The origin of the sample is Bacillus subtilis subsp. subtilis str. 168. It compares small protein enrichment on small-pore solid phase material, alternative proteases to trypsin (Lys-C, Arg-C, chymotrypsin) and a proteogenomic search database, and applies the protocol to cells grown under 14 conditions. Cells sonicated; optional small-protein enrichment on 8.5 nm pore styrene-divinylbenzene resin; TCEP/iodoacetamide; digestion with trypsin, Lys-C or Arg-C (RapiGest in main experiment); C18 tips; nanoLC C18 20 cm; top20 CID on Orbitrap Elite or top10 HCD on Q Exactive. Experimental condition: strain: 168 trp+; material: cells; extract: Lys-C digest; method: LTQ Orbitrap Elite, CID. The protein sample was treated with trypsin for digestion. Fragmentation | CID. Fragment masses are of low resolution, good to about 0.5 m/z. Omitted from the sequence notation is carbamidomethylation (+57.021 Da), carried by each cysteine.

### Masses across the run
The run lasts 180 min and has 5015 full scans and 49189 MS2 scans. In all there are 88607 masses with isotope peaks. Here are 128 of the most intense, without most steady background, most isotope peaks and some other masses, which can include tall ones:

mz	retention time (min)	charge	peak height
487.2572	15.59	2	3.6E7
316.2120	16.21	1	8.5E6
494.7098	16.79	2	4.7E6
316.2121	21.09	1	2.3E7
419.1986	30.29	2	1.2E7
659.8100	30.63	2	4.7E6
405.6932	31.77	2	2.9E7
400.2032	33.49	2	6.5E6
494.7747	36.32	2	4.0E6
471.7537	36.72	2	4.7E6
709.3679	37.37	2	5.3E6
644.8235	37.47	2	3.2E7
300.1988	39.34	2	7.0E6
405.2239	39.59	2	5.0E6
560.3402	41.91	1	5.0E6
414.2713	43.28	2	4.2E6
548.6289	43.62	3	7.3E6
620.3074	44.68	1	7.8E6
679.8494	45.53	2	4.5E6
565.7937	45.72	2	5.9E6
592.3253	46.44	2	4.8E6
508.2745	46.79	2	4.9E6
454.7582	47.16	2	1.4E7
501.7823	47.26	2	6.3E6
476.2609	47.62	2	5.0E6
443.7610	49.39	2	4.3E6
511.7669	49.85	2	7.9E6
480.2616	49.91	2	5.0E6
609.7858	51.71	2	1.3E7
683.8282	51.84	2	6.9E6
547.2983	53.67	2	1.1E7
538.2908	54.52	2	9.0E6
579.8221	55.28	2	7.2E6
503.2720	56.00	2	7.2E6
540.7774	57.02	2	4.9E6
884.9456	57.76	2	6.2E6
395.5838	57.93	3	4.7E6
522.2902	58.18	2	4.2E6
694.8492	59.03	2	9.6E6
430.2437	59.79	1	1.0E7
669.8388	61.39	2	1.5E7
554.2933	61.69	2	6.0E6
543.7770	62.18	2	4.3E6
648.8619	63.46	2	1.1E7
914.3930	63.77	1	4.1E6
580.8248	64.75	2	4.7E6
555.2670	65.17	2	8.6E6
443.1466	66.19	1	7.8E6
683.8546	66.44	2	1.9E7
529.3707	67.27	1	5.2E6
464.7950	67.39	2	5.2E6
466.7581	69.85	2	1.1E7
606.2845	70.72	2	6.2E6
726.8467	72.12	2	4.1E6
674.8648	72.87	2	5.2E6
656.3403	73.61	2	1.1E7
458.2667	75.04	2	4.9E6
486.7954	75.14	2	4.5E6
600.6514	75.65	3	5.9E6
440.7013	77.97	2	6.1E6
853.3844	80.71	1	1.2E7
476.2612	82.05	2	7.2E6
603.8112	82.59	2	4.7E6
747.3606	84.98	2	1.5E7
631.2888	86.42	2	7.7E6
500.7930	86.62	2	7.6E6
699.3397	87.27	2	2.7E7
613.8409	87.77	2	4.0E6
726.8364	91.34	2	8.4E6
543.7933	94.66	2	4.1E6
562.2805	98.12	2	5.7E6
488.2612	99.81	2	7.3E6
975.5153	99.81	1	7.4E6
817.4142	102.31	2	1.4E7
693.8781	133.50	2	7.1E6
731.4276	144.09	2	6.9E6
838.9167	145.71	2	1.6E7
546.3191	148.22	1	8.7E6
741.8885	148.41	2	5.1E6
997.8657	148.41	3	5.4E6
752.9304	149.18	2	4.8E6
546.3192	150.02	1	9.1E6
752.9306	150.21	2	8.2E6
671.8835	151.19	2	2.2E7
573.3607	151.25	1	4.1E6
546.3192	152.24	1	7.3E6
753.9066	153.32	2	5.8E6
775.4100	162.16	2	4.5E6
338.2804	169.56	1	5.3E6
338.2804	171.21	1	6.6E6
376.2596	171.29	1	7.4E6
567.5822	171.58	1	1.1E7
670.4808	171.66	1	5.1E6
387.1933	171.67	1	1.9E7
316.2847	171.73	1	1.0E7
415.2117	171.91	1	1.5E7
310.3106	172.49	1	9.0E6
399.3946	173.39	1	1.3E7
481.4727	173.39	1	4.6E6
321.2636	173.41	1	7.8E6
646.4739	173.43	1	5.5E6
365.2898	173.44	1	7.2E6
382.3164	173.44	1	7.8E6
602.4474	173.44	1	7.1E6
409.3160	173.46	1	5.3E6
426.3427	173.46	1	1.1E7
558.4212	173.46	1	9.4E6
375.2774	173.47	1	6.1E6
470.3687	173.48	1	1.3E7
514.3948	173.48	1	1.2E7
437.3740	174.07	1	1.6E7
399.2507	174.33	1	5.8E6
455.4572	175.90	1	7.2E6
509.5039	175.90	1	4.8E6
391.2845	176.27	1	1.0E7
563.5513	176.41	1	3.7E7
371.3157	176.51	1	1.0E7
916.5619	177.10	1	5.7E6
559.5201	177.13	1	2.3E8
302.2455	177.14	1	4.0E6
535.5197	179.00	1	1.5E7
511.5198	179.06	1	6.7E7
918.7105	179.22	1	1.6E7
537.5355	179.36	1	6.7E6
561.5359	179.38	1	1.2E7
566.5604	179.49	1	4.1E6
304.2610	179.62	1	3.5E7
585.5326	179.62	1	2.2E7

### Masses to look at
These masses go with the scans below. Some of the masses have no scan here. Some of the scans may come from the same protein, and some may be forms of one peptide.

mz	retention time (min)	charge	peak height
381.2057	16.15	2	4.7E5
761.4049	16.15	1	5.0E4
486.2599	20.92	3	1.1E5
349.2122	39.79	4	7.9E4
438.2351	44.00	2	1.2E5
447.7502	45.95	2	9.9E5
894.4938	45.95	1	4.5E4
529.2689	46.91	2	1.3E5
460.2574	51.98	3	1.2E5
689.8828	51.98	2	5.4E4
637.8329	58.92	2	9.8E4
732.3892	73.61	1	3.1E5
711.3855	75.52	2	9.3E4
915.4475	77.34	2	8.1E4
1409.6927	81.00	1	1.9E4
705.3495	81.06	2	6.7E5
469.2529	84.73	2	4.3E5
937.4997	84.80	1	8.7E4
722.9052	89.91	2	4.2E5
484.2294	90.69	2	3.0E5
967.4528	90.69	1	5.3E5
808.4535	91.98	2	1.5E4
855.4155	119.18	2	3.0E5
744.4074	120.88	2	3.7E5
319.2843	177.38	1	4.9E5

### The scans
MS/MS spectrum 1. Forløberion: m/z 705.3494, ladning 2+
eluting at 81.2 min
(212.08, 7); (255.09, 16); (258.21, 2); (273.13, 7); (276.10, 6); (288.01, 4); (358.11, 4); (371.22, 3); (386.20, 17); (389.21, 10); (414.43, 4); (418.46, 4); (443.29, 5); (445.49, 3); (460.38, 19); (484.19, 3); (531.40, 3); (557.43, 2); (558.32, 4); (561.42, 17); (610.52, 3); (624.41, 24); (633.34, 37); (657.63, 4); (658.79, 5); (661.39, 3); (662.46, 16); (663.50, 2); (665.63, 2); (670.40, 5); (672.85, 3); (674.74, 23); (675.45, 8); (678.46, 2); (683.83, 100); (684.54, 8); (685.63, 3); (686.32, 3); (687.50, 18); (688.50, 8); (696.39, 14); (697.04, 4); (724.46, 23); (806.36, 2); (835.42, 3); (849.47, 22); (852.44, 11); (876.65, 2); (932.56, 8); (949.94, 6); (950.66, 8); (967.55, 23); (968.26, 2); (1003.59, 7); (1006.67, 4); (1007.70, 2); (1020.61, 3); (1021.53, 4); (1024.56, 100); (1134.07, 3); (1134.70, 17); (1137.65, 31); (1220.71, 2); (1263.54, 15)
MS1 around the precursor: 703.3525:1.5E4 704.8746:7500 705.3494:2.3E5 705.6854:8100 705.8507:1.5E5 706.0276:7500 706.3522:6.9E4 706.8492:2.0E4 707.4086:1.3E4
Possible sequences:
1. [Carbamyl]-TQLGDQYTALEK, 0.90
Ion assignments:
y2	276.10
y3	389.21
y4	460.38
y5	561.42
y6	724.46
y7	852.44
y8	967.55
y9	1024.56
y10	1137.65
y11 2+	633.34
b2	273.13
b3	386.20
b5	558.32
b6	686.32
b7	849.47
b9	1021.53
b10	1134.70
b11	1263.54
y2-H2O	258.21
y3-H2O	371.22
y7-NH3	835.42
y11-H2O 2+	624.41
b2-H2O	255.09
b8-H2O	932.56
b9-H2O	1003.59
p-H2O 2+	696.39

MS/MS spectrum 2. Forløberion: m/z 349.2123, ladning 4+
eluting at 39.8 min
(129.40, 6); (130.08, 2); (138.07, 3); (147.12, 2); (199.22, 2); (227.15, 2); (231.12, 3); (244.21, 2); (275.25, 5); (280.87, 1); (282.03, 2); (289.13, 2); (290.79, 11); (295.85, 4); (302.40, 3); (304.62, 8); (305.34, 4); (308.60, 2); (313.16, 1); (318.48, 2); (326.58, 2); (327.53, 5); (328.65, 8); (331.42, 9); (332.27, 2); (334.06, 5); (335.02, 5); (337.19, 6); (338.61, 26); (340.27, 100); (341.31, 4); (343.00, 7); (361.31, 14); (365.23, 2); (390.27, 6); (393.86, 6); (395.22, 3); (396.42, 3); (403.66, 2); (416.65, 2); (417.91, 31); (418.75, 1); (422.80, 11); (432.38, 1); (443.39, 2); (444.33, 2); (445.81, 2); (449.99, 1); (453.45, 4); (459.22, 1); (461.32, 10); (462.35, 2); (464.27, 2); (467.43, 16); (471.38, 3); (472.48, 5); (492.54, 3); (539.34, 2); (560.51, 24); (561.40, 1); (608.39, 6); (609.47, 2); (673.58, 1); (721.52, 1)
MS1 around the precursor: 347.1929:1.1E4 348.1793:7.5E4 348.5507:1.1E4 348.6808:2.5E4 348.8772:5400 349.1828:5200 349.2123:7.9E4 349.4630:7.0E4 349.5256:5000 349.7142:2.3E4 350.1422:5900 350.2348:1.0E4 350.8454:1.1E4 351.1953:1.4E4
Possible sequences:
1. [Carbamyl]-IRASHILVADKK, 0.85
Ion assignments:
y1	147.12
y2	275.25
y3	390.27
y4	461.32
y7 2+	393.86
b4	471.38
b5	608.39
b5 2+	304.62
b7 2+	417.91
b8 2+	467.43
y6-NH3 2+ or y6-H2O 2+	328.65
b6 2+ or y10 3+	361.31
b10 2+ or y5	560.51
b5 M+1	609.47

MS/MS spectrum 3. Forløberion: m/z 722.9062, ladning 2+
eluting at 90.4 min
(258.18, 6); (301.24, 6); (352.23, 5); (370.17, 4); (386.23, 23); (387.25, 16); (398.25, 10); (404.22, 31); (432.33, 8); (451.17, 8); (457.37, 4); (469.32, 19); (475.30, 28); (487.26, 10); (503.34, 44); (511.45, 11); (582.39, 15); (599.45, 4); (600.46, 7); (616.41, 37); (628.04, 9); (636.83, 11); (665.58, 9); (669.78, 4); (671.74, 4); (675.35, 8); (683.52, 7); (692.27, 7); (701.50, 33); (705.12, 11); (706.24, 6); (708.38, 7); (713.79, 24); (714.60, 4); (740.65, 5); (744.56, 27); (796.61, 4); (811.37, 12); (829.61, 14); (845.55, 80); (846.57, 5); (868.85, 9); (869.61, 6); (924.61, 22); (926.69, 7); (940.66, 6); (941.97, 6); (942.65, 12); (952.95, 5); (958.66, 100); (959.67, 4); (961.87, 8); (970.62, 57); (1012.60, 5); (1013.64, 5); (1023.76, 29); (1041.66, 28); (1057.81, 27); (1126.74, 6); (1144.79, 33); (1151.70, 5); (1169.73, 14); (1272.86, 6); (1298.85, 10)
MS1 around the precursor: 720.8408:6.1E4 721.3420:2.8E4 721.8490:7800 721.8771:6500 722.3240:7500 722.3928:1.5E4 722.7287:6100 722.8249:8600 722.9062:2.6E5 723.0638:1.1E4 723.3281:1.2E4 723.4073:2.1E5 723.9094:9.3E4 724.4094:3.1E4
Possible sequences:
1. TAGASVLTQLVQEK, 0.99
Ion assignments:
y3	404.22
y4	503.34
y5	616.41
y6	744.56
y7	845.55
y8	958.66
y9	1057.81
y10	1144.79
y12	1272.86
b4	301.24
b6	487.26
b7	600.46
b8	701.50
b9	829.61
b10	942.65
b11	1041.66
b12	1169.73
b13	1298.85
y2-H2O	258.18
y3-H2O	386.23
y8-H2O	940.66
y10-H2O	1126.74
y12-H2O 2+	628.04
b5-H2O	370.17
b6-H2O	469.32
b7-H2O	582.39
b8-H2O	683.52
b10-H2O	924.61
b11-H2O	1023.76
b12-H2O	1151.70
y7 M+1	846.57
y8 M+1	959.67

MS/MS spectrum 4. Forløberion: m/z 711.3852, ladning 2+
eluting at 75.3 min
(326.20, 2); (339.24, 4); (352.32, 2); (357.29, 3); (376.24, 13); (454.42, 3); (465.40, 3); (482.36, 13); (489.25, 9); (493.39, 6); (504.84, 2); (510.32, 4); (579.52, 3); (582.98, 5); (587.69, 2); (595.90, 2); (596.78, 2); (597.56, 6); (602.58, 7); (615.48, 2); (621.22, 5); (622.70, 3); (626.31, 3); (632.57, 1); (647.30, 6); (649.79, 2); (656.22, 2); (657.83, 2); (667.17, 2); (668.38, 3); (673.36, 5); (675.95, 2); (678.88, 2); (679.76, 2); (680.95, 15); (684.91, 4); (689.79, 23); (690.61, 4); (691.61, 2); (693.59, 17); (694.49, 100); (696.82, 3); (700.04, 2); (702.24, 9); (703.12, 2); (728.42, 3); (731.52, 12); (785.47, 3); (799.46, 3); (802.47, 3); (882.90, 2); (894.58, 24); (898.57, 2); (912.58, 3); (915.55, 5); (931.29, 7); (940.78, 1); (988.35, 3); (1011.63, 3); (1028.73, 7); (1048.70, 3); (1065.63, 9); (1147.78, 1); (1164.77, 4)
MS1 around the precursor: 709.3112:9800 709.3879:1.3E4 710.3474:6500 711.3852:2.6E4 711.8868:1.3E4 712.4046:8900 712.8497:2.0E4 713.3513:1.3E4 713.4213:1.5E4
Possible sequences:
1. EQVK[Carbamyl]YELLTQK, 0.90
Ion assignments:
y3	376.24
y4	489.25
y5	602.58
y6	731.52
y7	894.58
y8	1065.63
y9	1164.77
y9 2+	582.98
b3	357.29
y8-NH3	1048.70
b3-H2O	339.24
b4-H2O	510.32
b5-H2O	673.36
b6-H2O	802.47
b7-H2O	915.55
p-H2O 2+	702.24

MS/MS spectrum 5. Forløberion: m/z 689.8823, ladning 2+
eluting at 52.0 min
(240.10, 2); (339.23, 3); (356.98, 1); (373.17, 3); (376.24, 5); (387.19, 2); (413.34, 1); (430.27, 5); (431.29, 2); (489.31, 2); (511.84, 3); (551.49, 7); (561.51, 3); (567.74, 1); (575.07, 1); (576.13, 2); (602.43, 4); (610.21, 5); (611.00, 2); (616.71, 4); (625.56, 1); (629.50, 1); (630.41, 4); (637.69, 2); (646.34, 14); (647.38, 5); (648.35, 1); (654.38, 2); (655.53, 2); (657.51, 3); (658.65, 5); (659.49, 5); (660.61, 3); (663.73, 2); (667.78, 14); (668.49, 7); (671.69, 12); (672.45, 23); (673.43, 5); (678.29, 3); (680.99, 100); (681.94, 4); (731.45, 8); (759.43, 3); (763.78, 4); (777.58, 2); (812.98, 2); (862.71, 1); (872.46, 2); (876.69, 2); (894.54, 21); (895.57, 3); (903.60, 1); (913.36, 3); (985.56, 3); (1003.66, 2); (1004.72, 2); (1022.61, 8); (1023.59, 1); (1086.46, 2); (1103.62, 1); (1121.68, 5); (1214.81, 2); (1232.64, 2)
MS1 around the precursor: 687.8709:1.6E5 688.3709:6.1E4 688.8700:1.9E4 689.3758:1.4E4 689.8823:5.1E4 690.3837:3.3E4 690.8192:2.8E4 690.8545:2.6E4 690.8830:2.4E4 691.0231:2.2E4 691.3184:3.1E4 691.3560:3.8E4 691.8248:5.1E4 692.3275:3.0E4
Against scan 4, the neutral mass is about 43.01 Da lighter. Recurring here: scan 4's y3, y4, y5, y6 and y7. Moved by the same mass, divided by the ion's charge: that scan's y8 to 1022.61, y9 to 1121.68, y9 2+ to 561.51.
Possible sequences:
1. EQVKYELLTQK, 0.99
Ion assignments:
y3	376.24
y4	489.31
y5	602.43
y6	731.45
y7	894.54
y8	1022.61
y8 2+	511.84
y9	1121.68
y9 2+	561.51
b8	1003.66
b2-H2O	240.10
b3-H2O	339.23
b5-H2O	630.41
b6-H2O	759.43
b7-H2O	872.46
b8-H2O	985.56
b10-H2O	1214.81
p-H2O 2+	680.99
y7 M+1	895.57
y8 M+1	1023.59

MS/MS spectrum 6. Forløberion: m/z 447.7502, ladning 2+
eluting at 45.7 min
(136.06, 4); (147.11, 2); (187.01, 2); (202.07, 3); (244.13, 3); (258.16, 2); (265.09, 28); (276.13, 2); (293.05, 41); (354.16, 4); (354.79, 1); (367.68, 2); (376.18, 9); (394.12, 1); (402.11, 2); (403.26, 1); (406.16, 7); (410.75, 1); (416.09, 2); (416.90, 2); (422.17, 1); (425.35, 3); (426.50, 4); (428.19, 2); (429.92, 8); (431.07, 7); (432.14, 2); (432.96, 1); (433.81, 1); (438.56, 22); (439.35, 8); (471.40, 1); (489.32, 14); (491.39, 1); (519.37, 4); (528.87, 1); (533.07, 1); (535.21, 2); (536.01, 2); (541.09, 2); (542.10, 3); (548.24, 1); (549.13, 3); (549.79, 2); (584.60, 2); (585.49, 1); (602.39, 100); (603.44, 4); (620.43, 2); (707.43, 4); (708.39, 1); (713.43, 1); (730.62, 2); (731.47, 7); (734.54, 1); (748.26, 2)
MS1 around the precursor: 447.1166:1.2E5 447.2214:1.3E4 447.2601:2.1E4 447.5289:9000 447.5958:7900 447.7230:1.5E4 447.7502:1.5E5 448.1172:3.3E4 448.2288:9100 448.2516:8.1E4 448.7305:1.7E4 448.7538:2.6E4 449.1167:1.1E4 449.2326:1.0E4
Relative to scan 5, this peptide measures about 484.26 Da lighter. Shared peaks include scan 5's y3, y4, y5 and y6. Shifted by that mass: that scan's b8 to 519.37 (b4 here).
Possible sequences:
1. YELLTQK, 0.99
Ion assignments:
y3	376.18
y4	489.32
y5	602.39
y6	731.47
b2	293.05
b3	406.16
b4	519.37
b6	748.26
a2	265.09
p-H2O 2+	438.56
y5 M+1	603.44

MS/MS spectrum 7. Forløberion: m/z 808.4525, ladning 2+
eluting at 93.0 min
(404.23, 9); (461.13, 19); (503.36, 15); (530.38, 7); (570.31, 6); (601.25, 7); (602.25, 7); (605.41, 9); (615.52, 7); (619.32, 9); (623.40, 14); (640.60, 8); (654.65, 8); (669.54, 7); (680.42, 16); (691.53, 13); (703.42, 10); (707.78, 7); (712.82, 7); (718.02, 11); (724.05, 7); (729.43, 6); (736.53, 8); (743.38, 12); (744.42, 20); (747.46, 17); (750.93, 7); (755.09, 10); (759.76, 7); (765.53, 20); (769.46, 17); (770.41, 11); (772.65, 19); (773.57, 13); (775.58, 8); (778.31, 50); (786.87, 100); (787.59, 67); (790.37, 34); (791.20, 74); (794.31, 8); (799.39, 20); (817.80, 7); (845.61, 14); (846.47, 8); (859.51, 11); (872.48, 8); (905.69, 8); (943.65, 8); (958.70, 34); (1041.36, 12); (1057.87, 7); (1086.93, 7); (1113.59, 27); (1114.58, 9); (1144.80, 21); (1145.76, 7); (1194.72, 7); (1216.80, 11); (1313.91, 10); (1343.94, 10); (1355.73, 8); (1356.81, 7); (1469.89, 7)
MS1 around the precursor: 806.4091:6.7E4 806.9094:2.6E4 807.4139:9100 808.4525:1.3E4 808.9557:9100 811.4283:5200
Compared with scan 3, this peptide measures about 171.09 Da heavier. Recurring here: scan 3's y3, y4, y6, y7, y8, y9 and y10. Shifted by that mass: scan 3's b8 to 872.48 (b9 here), b10 to 1113.59 (b11 here), b13 to 1469.89 (b14 here).
Possible sequences:
1. [Carbamyl]-KTAGASVLTQLVQEK, 0.60
2. K[Carbamyl]TAGASVLTQLVQEK, 0.15
Ion assignments (first sequence):
y3	404.23
y4	503.36
y6	744.42
y7	845.61
y8	958.70
y9	1057.87
y10	1144.80
y13	1343.94
b9	872.48
b11	1113.59
b14	1469.89
b12-H2O	1194.72
p-H2O 2+	799.39
y7 M+1	846.47
b11 M+1	1114.58
y10 M+1	1145.76

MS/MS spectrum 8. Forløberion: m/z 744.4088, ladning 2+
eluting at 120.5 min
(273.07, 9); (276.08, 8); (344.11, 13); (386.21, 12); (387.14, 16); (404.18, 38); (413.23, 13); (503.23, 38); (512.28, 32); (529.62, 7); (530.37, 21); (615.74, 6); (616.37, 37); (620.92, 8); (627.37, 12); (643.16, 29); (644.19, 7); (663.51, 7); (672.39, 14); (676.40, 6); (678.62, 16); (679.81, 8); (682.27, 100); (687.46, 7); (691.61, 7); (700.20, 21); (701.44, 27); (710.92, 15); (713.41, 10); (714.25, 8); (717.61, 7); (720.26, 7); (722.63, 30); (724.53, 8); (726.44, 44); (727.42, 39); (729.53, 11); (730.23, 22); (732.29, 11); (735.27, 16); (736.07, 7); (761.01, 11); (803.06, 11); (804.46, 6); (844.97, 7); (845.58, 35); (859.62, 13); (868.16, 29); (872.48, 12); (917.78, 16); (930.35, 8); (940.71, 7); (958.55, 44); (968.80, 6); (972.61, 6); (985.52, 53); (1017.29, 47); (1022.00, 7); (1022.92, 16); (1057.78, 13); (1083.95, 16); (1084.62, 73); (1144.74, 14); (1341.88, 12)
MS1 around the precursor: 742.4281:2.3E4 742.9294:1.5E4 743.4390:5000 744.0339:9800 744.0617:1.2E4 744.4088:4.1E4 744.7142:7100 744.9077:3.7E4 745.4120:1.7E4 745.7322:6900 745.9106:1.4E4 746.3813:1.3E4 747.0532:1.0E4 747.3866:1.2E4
Against scan 3, this peptide measures about 43.01 Da heavier. Shared peaks include that scan's y3, y4, y5, y7, y8 and y10. Moved by the same mass: scan 3's b4 to 344.11, b6 to 530.37, b9 to 872.48, b10 to 985.52, b11 to 1084.62.
Possible sequences:
1. [Carbamyl]-TAGASVLTQLVQEK, 0.90
Ion assignments:
y2	276.08
y3	404.18
y4	503.23
y5	616.37
y7	845.58
y8	958.55
y10	1144.74
y13 2+	672.39
b3	273.07
b4	344.11
b6	530.37
b9	872.48
b10	985.52
b11	1084.62
y3-H2O	386.21
y3-NH3	387.14
y13-H2O 2+	663.51
b5-H2O	413.23
b6-H2O	512.28
y6-H2O or b8-H2O	726.44
p-H2O 2+	735.27

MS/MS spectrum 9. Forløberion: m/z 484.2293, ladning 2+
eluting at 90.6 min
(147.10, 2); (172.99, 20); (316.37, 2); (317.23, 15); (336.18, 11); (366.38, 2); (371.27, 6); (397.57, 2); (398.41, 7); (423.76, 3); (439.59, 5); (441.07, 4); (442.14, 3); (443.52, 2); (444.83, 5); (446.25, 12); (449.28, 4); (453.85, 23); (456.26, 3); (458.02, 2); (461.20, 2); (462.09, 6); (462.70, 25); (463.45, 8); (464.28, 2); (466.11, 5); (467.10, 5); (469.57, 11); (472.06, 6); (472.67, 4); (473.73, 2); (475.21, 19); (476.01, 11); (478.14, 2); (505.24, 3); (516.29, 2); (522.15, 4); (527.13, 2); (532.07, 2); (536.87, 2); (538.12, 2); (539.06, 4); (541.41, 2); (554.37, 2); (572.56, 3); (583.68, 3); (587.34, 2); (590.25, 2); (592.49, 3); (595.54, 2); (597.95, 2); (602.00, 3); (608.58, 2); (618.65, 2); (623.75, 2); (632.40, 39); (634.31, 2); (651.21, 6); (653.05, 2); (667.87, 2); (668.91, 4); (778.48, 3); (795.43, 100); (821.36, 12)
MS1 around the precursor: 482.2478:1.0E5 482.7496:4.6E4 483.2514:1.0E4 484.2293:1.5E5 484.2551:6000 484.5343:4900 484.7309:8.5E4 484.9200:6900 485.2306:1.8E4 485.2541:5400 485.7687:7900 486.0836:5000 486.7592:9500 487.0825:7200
Possible sequences:
1. [Carbamyl]-EYWEGLK, 0.90
Ion assignments:
y1	147.10
y3	317.23
y4	446.25
y5	632.40
y6	795.43
b1	172.99
b2	336.18
b3	522.15
b4	651.21
b6	821.36
y6-NH3	778.48
p-H2O 2+	475.21

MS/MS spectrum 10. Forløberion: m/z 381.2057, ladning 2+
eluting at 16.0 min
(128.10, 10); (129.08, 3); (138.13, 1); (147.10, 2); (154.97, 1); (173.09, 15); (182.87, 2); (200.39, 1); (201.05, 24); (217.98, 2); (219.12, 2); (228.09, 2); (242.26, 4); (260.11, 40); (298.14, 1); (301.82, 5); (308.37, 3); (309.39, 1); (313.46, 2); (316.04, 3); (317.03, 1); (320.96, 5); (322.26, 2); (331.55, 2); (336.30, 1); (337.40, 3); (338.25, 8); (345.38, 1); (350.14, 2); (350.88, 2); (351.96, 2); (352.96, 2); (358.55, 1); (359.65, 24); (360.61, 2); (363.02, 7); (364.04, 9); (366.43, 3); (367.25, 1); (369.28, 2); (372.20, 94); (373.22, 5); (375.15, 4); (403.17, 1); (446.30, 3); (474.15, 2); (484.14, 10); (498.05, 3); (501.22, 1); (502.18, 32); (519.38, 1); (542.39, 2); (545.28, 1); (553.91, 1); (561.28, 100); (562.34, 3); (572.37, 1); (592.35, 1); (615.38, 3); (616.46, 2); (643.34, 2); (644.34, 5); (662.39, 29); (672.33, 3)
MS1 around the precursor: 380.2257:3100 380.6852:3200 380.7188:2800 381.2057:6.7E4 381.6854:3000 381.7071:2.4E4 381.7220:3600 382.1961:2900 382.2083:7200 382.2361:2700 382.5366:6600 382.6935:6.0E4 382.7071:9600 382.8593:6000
Possible sequences:
1. VTDADIK, 0.99
Ion assignments:
y1	147.10
y2	260.11
y3	375.15
y4	446.30
y5	561.28
y6	662.39
b2	201.05
b3	316.04
b5	502.18
b6	615.38
y6-H2O	644.34
b5-H2O	484.14
a2	173.09
p-H2O 2+	372.20
y5 M+1	562.34

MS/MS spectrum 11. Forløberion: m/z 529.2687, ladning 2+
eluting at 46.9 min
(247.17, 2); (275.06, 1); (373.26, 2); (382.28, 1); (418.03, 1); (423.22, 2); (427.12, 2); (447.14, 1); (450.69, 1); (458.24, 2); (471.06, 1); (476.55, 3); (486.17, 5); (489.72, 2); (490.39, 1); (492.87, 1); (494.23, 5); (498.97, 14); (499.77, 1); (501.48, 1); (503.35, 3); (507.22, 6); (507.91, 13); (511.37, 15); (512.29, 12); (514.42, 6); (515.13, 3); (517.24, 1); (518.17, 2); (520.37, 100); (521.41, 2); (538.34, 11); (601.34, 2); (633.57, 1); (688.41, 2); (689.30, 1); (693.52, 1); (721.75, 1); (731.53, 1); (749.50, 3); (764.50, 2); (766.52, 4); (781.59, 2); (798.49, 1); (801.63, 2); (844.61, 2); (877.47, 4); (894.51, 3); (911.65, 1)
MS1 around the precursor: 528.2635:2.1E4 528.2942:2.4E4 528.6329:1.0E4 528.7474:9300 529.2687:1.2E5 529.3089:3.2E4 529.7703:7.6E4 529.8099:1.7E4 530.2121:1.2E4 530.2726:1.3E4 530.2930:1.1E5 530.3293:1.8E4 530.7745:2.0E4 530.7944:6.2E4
Possible sequences:
1. QYGK[Carbamyl]DYLK, 0.85
Ion assignments:
y3	423.22
y4	538.34
y6	766.52
y6-NH3	749.50
b4-NH3	503.35
b7-NH3	894.51

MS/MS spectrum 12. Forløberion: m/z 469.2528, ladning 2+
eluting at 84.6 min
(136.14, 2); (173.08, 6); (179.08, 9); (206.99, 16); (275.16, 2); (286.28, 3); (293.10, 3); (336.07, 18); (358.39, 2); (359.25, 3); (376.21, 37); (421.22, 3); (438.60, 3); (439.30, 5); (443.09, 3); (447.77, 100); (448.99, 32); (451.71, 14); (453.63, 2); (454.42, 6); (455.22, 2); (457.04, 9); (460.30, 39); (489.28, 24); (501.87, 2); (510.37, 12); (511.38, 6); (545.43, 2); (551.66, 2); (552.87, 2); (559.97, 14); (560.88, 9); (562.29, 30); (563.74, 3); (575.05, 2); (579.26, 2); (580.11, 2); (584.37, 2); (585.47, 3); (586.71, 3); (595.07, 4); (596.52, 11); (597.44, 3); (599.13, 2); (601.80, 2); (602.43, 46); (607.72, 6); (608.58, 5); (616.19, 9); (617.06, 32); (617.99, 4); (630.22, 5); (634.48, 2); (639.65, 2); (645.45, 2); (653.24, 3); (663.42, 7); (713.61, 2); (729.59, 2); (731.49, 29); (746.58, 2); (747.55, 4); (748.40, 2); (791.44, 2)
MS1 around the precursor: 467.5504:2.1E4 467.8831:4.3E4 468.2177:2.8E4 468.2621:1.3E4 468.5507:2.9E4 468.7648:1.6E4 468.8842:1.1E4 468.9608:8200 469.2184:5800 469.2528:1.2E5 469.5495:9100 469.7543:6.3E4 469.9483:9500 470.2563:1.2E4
Relative to scan 6, the neutral mass is about 43.01 Da heavier. Recurring here: that scan's y3, y4, y5 and y6. Moved by the same mass: scan 6's b2 to 336.07, b4 to 562.29, b6 to 791.44.
Possible sequences:
1. [Carbamyl]-YELLTQK, 0.85
Ion assignments:
y2	275.16
y3	376.21
y4	489.28
y5	602.43
y6	731.49
b1	206.99
b2	336.07
b4	562.29
b5	663.42
b6	791.44
y3-NH3	359.25
b5-H2O	645.45
a1	179.08
a3	421.22
p-H2O 2+	460.30
imm(Y)	136.14

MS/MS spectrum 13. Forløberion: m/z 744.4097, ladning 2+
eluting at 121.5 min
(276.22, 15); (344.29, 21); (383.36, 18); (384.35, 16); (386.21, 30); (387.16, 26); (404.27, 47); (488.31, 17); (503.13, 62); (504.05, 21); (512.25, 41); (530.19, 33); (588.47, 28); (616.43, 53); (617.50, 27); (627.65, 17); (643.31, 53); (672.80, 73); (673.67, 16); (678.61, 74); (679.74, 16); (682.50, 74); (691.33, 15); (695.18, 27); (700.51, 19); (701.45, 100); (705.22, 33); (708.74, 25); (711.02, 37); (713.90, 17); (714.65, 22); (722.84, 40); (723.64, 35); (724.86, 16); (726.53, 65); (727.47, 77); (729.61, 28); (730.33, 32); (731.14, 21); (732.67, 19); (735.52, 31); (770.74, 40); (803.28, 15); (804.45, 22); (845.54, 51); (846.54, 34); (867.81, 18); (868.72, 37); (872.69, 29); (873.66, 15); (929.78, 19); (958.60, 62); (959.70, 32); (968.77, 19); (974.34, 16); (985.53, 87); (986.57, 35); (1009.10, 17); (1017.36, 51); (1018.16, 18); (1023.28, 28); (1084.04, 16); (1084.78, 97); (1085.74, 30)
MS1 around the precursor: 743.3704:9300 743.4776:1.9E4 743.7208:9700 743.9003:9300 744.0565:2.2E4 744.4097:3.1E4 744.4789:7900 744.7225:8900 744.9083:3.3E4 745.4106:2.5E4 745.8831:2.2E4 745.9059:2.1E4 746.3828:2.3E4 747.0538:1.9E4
The same precursor as scan 8. Shared peaks include that scan's b6, b10, b11, y2, y3, y5, y7 and y8.
Possible sequences:
1. [Carbamyl]-TAGASVLTQLVQEK, 0.90
Ion assignments:
y2	276.22
y3	404.27
y5	616.43
y7	845.54
y8	958.60
b4	344.29
b6	530.19
b7	643.31
b10	985.53
b11	1084.78
y3-H2O	386.21
b6-H2O	512.25
p-H2O 2+	735.52
y5 M+1	617.50
y7 M+1	846.54
y8 M+1	959.70
b10 M+1	986.57
b11 M+1	1085.74

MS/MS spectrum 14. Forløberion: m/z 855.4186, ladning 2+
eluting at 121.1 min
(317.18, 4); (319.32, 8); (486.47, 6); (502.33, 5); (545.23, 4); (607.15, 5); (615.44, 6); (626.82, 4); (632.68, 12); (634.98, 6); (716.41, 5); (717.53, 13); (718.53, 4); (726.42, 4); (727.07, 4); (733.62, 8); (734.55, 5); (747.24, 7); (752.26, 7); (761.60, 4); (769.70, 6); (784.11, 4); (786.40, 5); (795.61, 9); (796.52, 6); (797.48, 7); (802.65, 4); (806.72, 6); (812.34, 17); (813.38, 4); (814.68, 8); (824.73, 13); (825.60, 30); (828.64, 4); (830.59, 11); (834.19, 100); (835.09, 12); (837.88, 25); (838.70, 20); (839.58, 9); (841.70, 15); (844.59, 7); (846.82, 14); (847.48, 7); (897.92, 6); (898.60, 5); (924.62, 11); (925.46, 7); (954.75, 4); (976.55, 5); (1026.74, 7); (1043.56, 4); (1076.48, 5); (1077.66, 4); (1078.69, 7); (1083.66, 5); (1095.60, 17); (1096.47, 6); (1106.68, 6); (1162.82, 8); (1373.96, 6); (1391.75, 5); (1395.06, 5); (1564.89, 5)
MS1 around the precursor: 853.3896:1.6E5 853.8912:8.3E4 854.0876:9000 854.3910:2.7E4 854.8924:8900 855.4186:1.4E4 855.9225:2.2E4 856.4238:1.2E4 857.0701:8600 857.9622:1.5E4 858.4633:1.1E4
Possible sequences:
1. VTDADIK[Carbamyl]EYWEGLK, 0.65
2. [Carbamyl]-VTDADIKEYWEGLK, 0.10
3. EETSTGFQLGDLIGDK, 0.10
Ion assignments (first sequence):
y5	632.68
y6	795.61
y7	924.62
y8	1095.60
b5	502.33
b8-NH3	898.60
p-H2O 2+	846.82
y7 M+1	925.46
y8 M+1	1096.47

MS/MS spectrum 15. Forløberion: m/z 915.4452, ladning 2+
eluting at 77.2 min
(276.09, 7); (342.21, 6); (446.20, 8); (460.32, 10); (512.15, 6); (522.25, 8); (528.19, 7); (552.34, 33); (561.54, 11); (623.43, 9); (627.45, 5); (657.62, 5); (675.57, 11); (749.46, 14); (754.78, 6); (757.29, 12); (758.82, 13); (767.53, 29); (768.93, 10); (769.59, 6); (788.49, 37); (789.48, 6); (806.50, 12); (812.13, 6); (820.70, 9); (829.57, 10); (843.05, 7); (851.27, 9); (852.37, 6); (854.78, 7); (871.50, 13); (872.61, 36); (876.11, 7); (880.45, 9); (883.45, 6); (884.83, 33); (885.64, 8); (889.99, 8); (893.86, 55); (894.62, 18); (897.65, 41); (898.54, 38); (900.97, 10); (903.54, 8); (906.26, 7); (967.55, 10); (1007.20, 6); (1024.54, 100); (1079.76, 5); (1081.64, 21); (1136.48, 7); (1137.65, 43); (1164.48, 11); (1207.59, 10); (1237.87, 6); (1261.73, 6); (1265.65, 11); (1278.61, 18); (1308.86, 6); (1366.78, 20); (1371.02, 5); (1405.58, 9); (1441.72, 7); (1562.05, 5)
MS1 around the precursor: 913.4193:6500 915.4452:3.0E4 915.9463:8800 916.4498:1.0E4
Against scan 1, this peptide measures about 420.19 Da heavier. The peaks in common include that scan's y2, y4, y5, y8, y9 and y10. Moved by the same mass: that scan's b3 to 806.50 (b6 here), b9 to 1441.72 (b12 here).
Possible sequences:
1. [Carbamyl]-EYKTQLGDQYTALEK, 0.65
2. EYK[Carbamyl]TQLGDQYTALEK, 0.20
Ion assignments (first sequence):
y2	276.09
y4	460.32
y5	561.54
y8	967.55
y9	1024.54
y10	1137.65
y11	1265.65
y12	1366.78
y14 2+	829.57
b6	806.50
b12	1441.72
y14-H2O 2+	820.70
b3-H2O	446.20
b6-H2O	788.49

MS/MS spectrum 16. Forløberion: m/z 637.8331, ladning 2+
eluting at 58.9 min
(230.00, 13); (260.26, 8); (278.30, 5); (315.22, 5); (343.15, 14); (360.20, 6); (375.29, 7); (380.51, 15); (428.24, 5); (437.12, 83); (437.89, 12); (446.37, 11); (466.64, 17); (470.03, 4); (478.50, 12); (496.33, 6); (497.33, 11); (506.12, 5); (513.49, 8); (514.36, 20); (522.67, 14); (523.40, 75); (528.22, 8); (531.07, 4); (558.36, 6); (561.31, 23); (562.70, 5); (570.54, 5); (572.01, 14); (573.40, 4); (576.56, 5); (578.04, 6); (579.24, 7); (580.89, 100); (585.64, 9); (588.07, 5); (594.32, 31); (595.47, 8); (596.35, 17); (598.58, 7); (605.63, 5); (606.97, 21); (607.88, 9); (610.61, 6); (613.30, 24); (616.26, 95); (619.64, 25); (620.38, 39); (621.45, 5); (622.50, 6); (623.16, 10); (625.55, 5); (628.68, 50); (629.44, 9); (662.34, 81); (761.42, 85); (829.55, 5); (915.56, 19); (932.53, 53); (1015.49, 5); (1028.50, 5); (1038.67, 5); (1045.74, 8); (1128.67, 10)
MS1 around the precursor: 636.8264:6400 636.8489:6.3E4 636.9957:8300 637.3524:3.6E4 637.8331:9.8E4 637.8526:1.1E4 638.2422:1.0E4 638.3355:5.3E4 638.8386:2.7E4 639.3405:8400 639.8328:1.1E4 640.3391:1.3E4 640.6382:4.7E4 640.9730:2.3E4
Relative to scan 10, this peptide measures about 513.25 Da heavier. Recurring here: that scan's y2, y3, y4, y5 and y6. Moved by the same mass: scan 10's b3 to 829.55 (b7 here), b5 to 1015.49 (b9 here), b6 to 1128.67 (b10 here).
Possible sequences:
1. DNIK[Carbamyl]VTDADIK, 0.90
Ion assignments:
y2	260.26
y3	375.29
y4	446.37
y5	561.31
y6	662.34
y7	761.42
y8	932.53
y9	1045.74
y9 2+	523.40
b2	230.00
b3	343.15
b4	514.36
b5	613.30
b7	829.55
b9	1015.49
b10	1128.67
y4-H2O	428.24
y8-NH3	915.56
y9-NH3	1028.50
b4-H2O	496.33
b4-NH3	497.33
b5-NH3	596.35
a3	315.22
p-H2O 2+	628.68

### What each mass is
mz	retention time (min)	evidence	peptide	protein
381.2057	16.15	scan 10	VTDADIK	prsA
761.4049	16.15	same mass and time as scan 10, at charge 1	VTDADIK	prsA
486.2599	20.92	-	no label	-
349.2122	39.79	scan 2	[Carbamyl]-IRASHILVADKK	prsA
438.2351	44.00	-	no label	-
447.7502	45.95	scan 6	YELLTQK	prsA
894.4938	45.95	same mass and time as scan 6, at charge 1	YELLTQK	prsA
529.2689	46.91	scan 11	QYGK[Carbamyl]DYLK	prsA
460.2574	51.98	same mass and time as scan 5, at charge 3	EQVKYELLTQK	prsA
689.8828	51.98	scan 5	EQVKYELLTQK	prsA
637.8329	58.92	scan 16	DNIK[Carbamyl]VTDADIK	prsA
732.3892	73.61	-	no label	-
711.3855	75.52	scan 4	EQVK[Carbamyl]YELLTQK	prsA
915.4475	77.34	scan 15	[Carbamyl]-EYKTQLGDQYTALEK (site uncertain)	prsA
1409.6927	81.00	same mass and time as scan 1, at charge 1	[Carbamyl]-TQLGDQYTALEK	prsA
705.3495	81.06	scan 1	[Carbamyl]-TQLGDQYTALEK	prsA
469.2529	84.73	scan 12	[Carbamyl]-YELLTQK	prsA
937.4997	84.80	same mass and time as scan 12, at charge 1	[Carbamyl]-YELLTQK	prsA
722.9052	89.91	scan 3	TAGASVLTQLVQEK	prsA
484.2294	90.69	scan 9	[Carbamyl]-EYWEGLK	prsA
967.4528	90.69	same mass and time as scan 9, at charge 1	[Carbamyl]-EYWEGLK	prsA
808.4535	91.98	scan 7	[Carbamyl]-KTAGASVLTQLVQEK (uncertain)	prsA, if the peptide is right
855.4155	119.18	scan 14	VTDADIK[Carbamyl]EYWEGLK (uncertain)	prsA, if the peptide is right
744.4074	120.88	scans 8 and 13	[Carbamyl]-TAGASVLTQLVQEK	prsA
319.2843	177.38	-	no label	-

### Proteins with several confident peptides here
- Scans 1, 2, 3, 4, 5, 6, 8, 9, 10, 11, 12, 13, 15 and 16: 10 peptides of Foldase protein PrsA (prsA, P24327). These scans cover residues 48-61, 80-113, 117-134 and 137-148 of its 292 residues. Scans 7 and 14 may belong here too.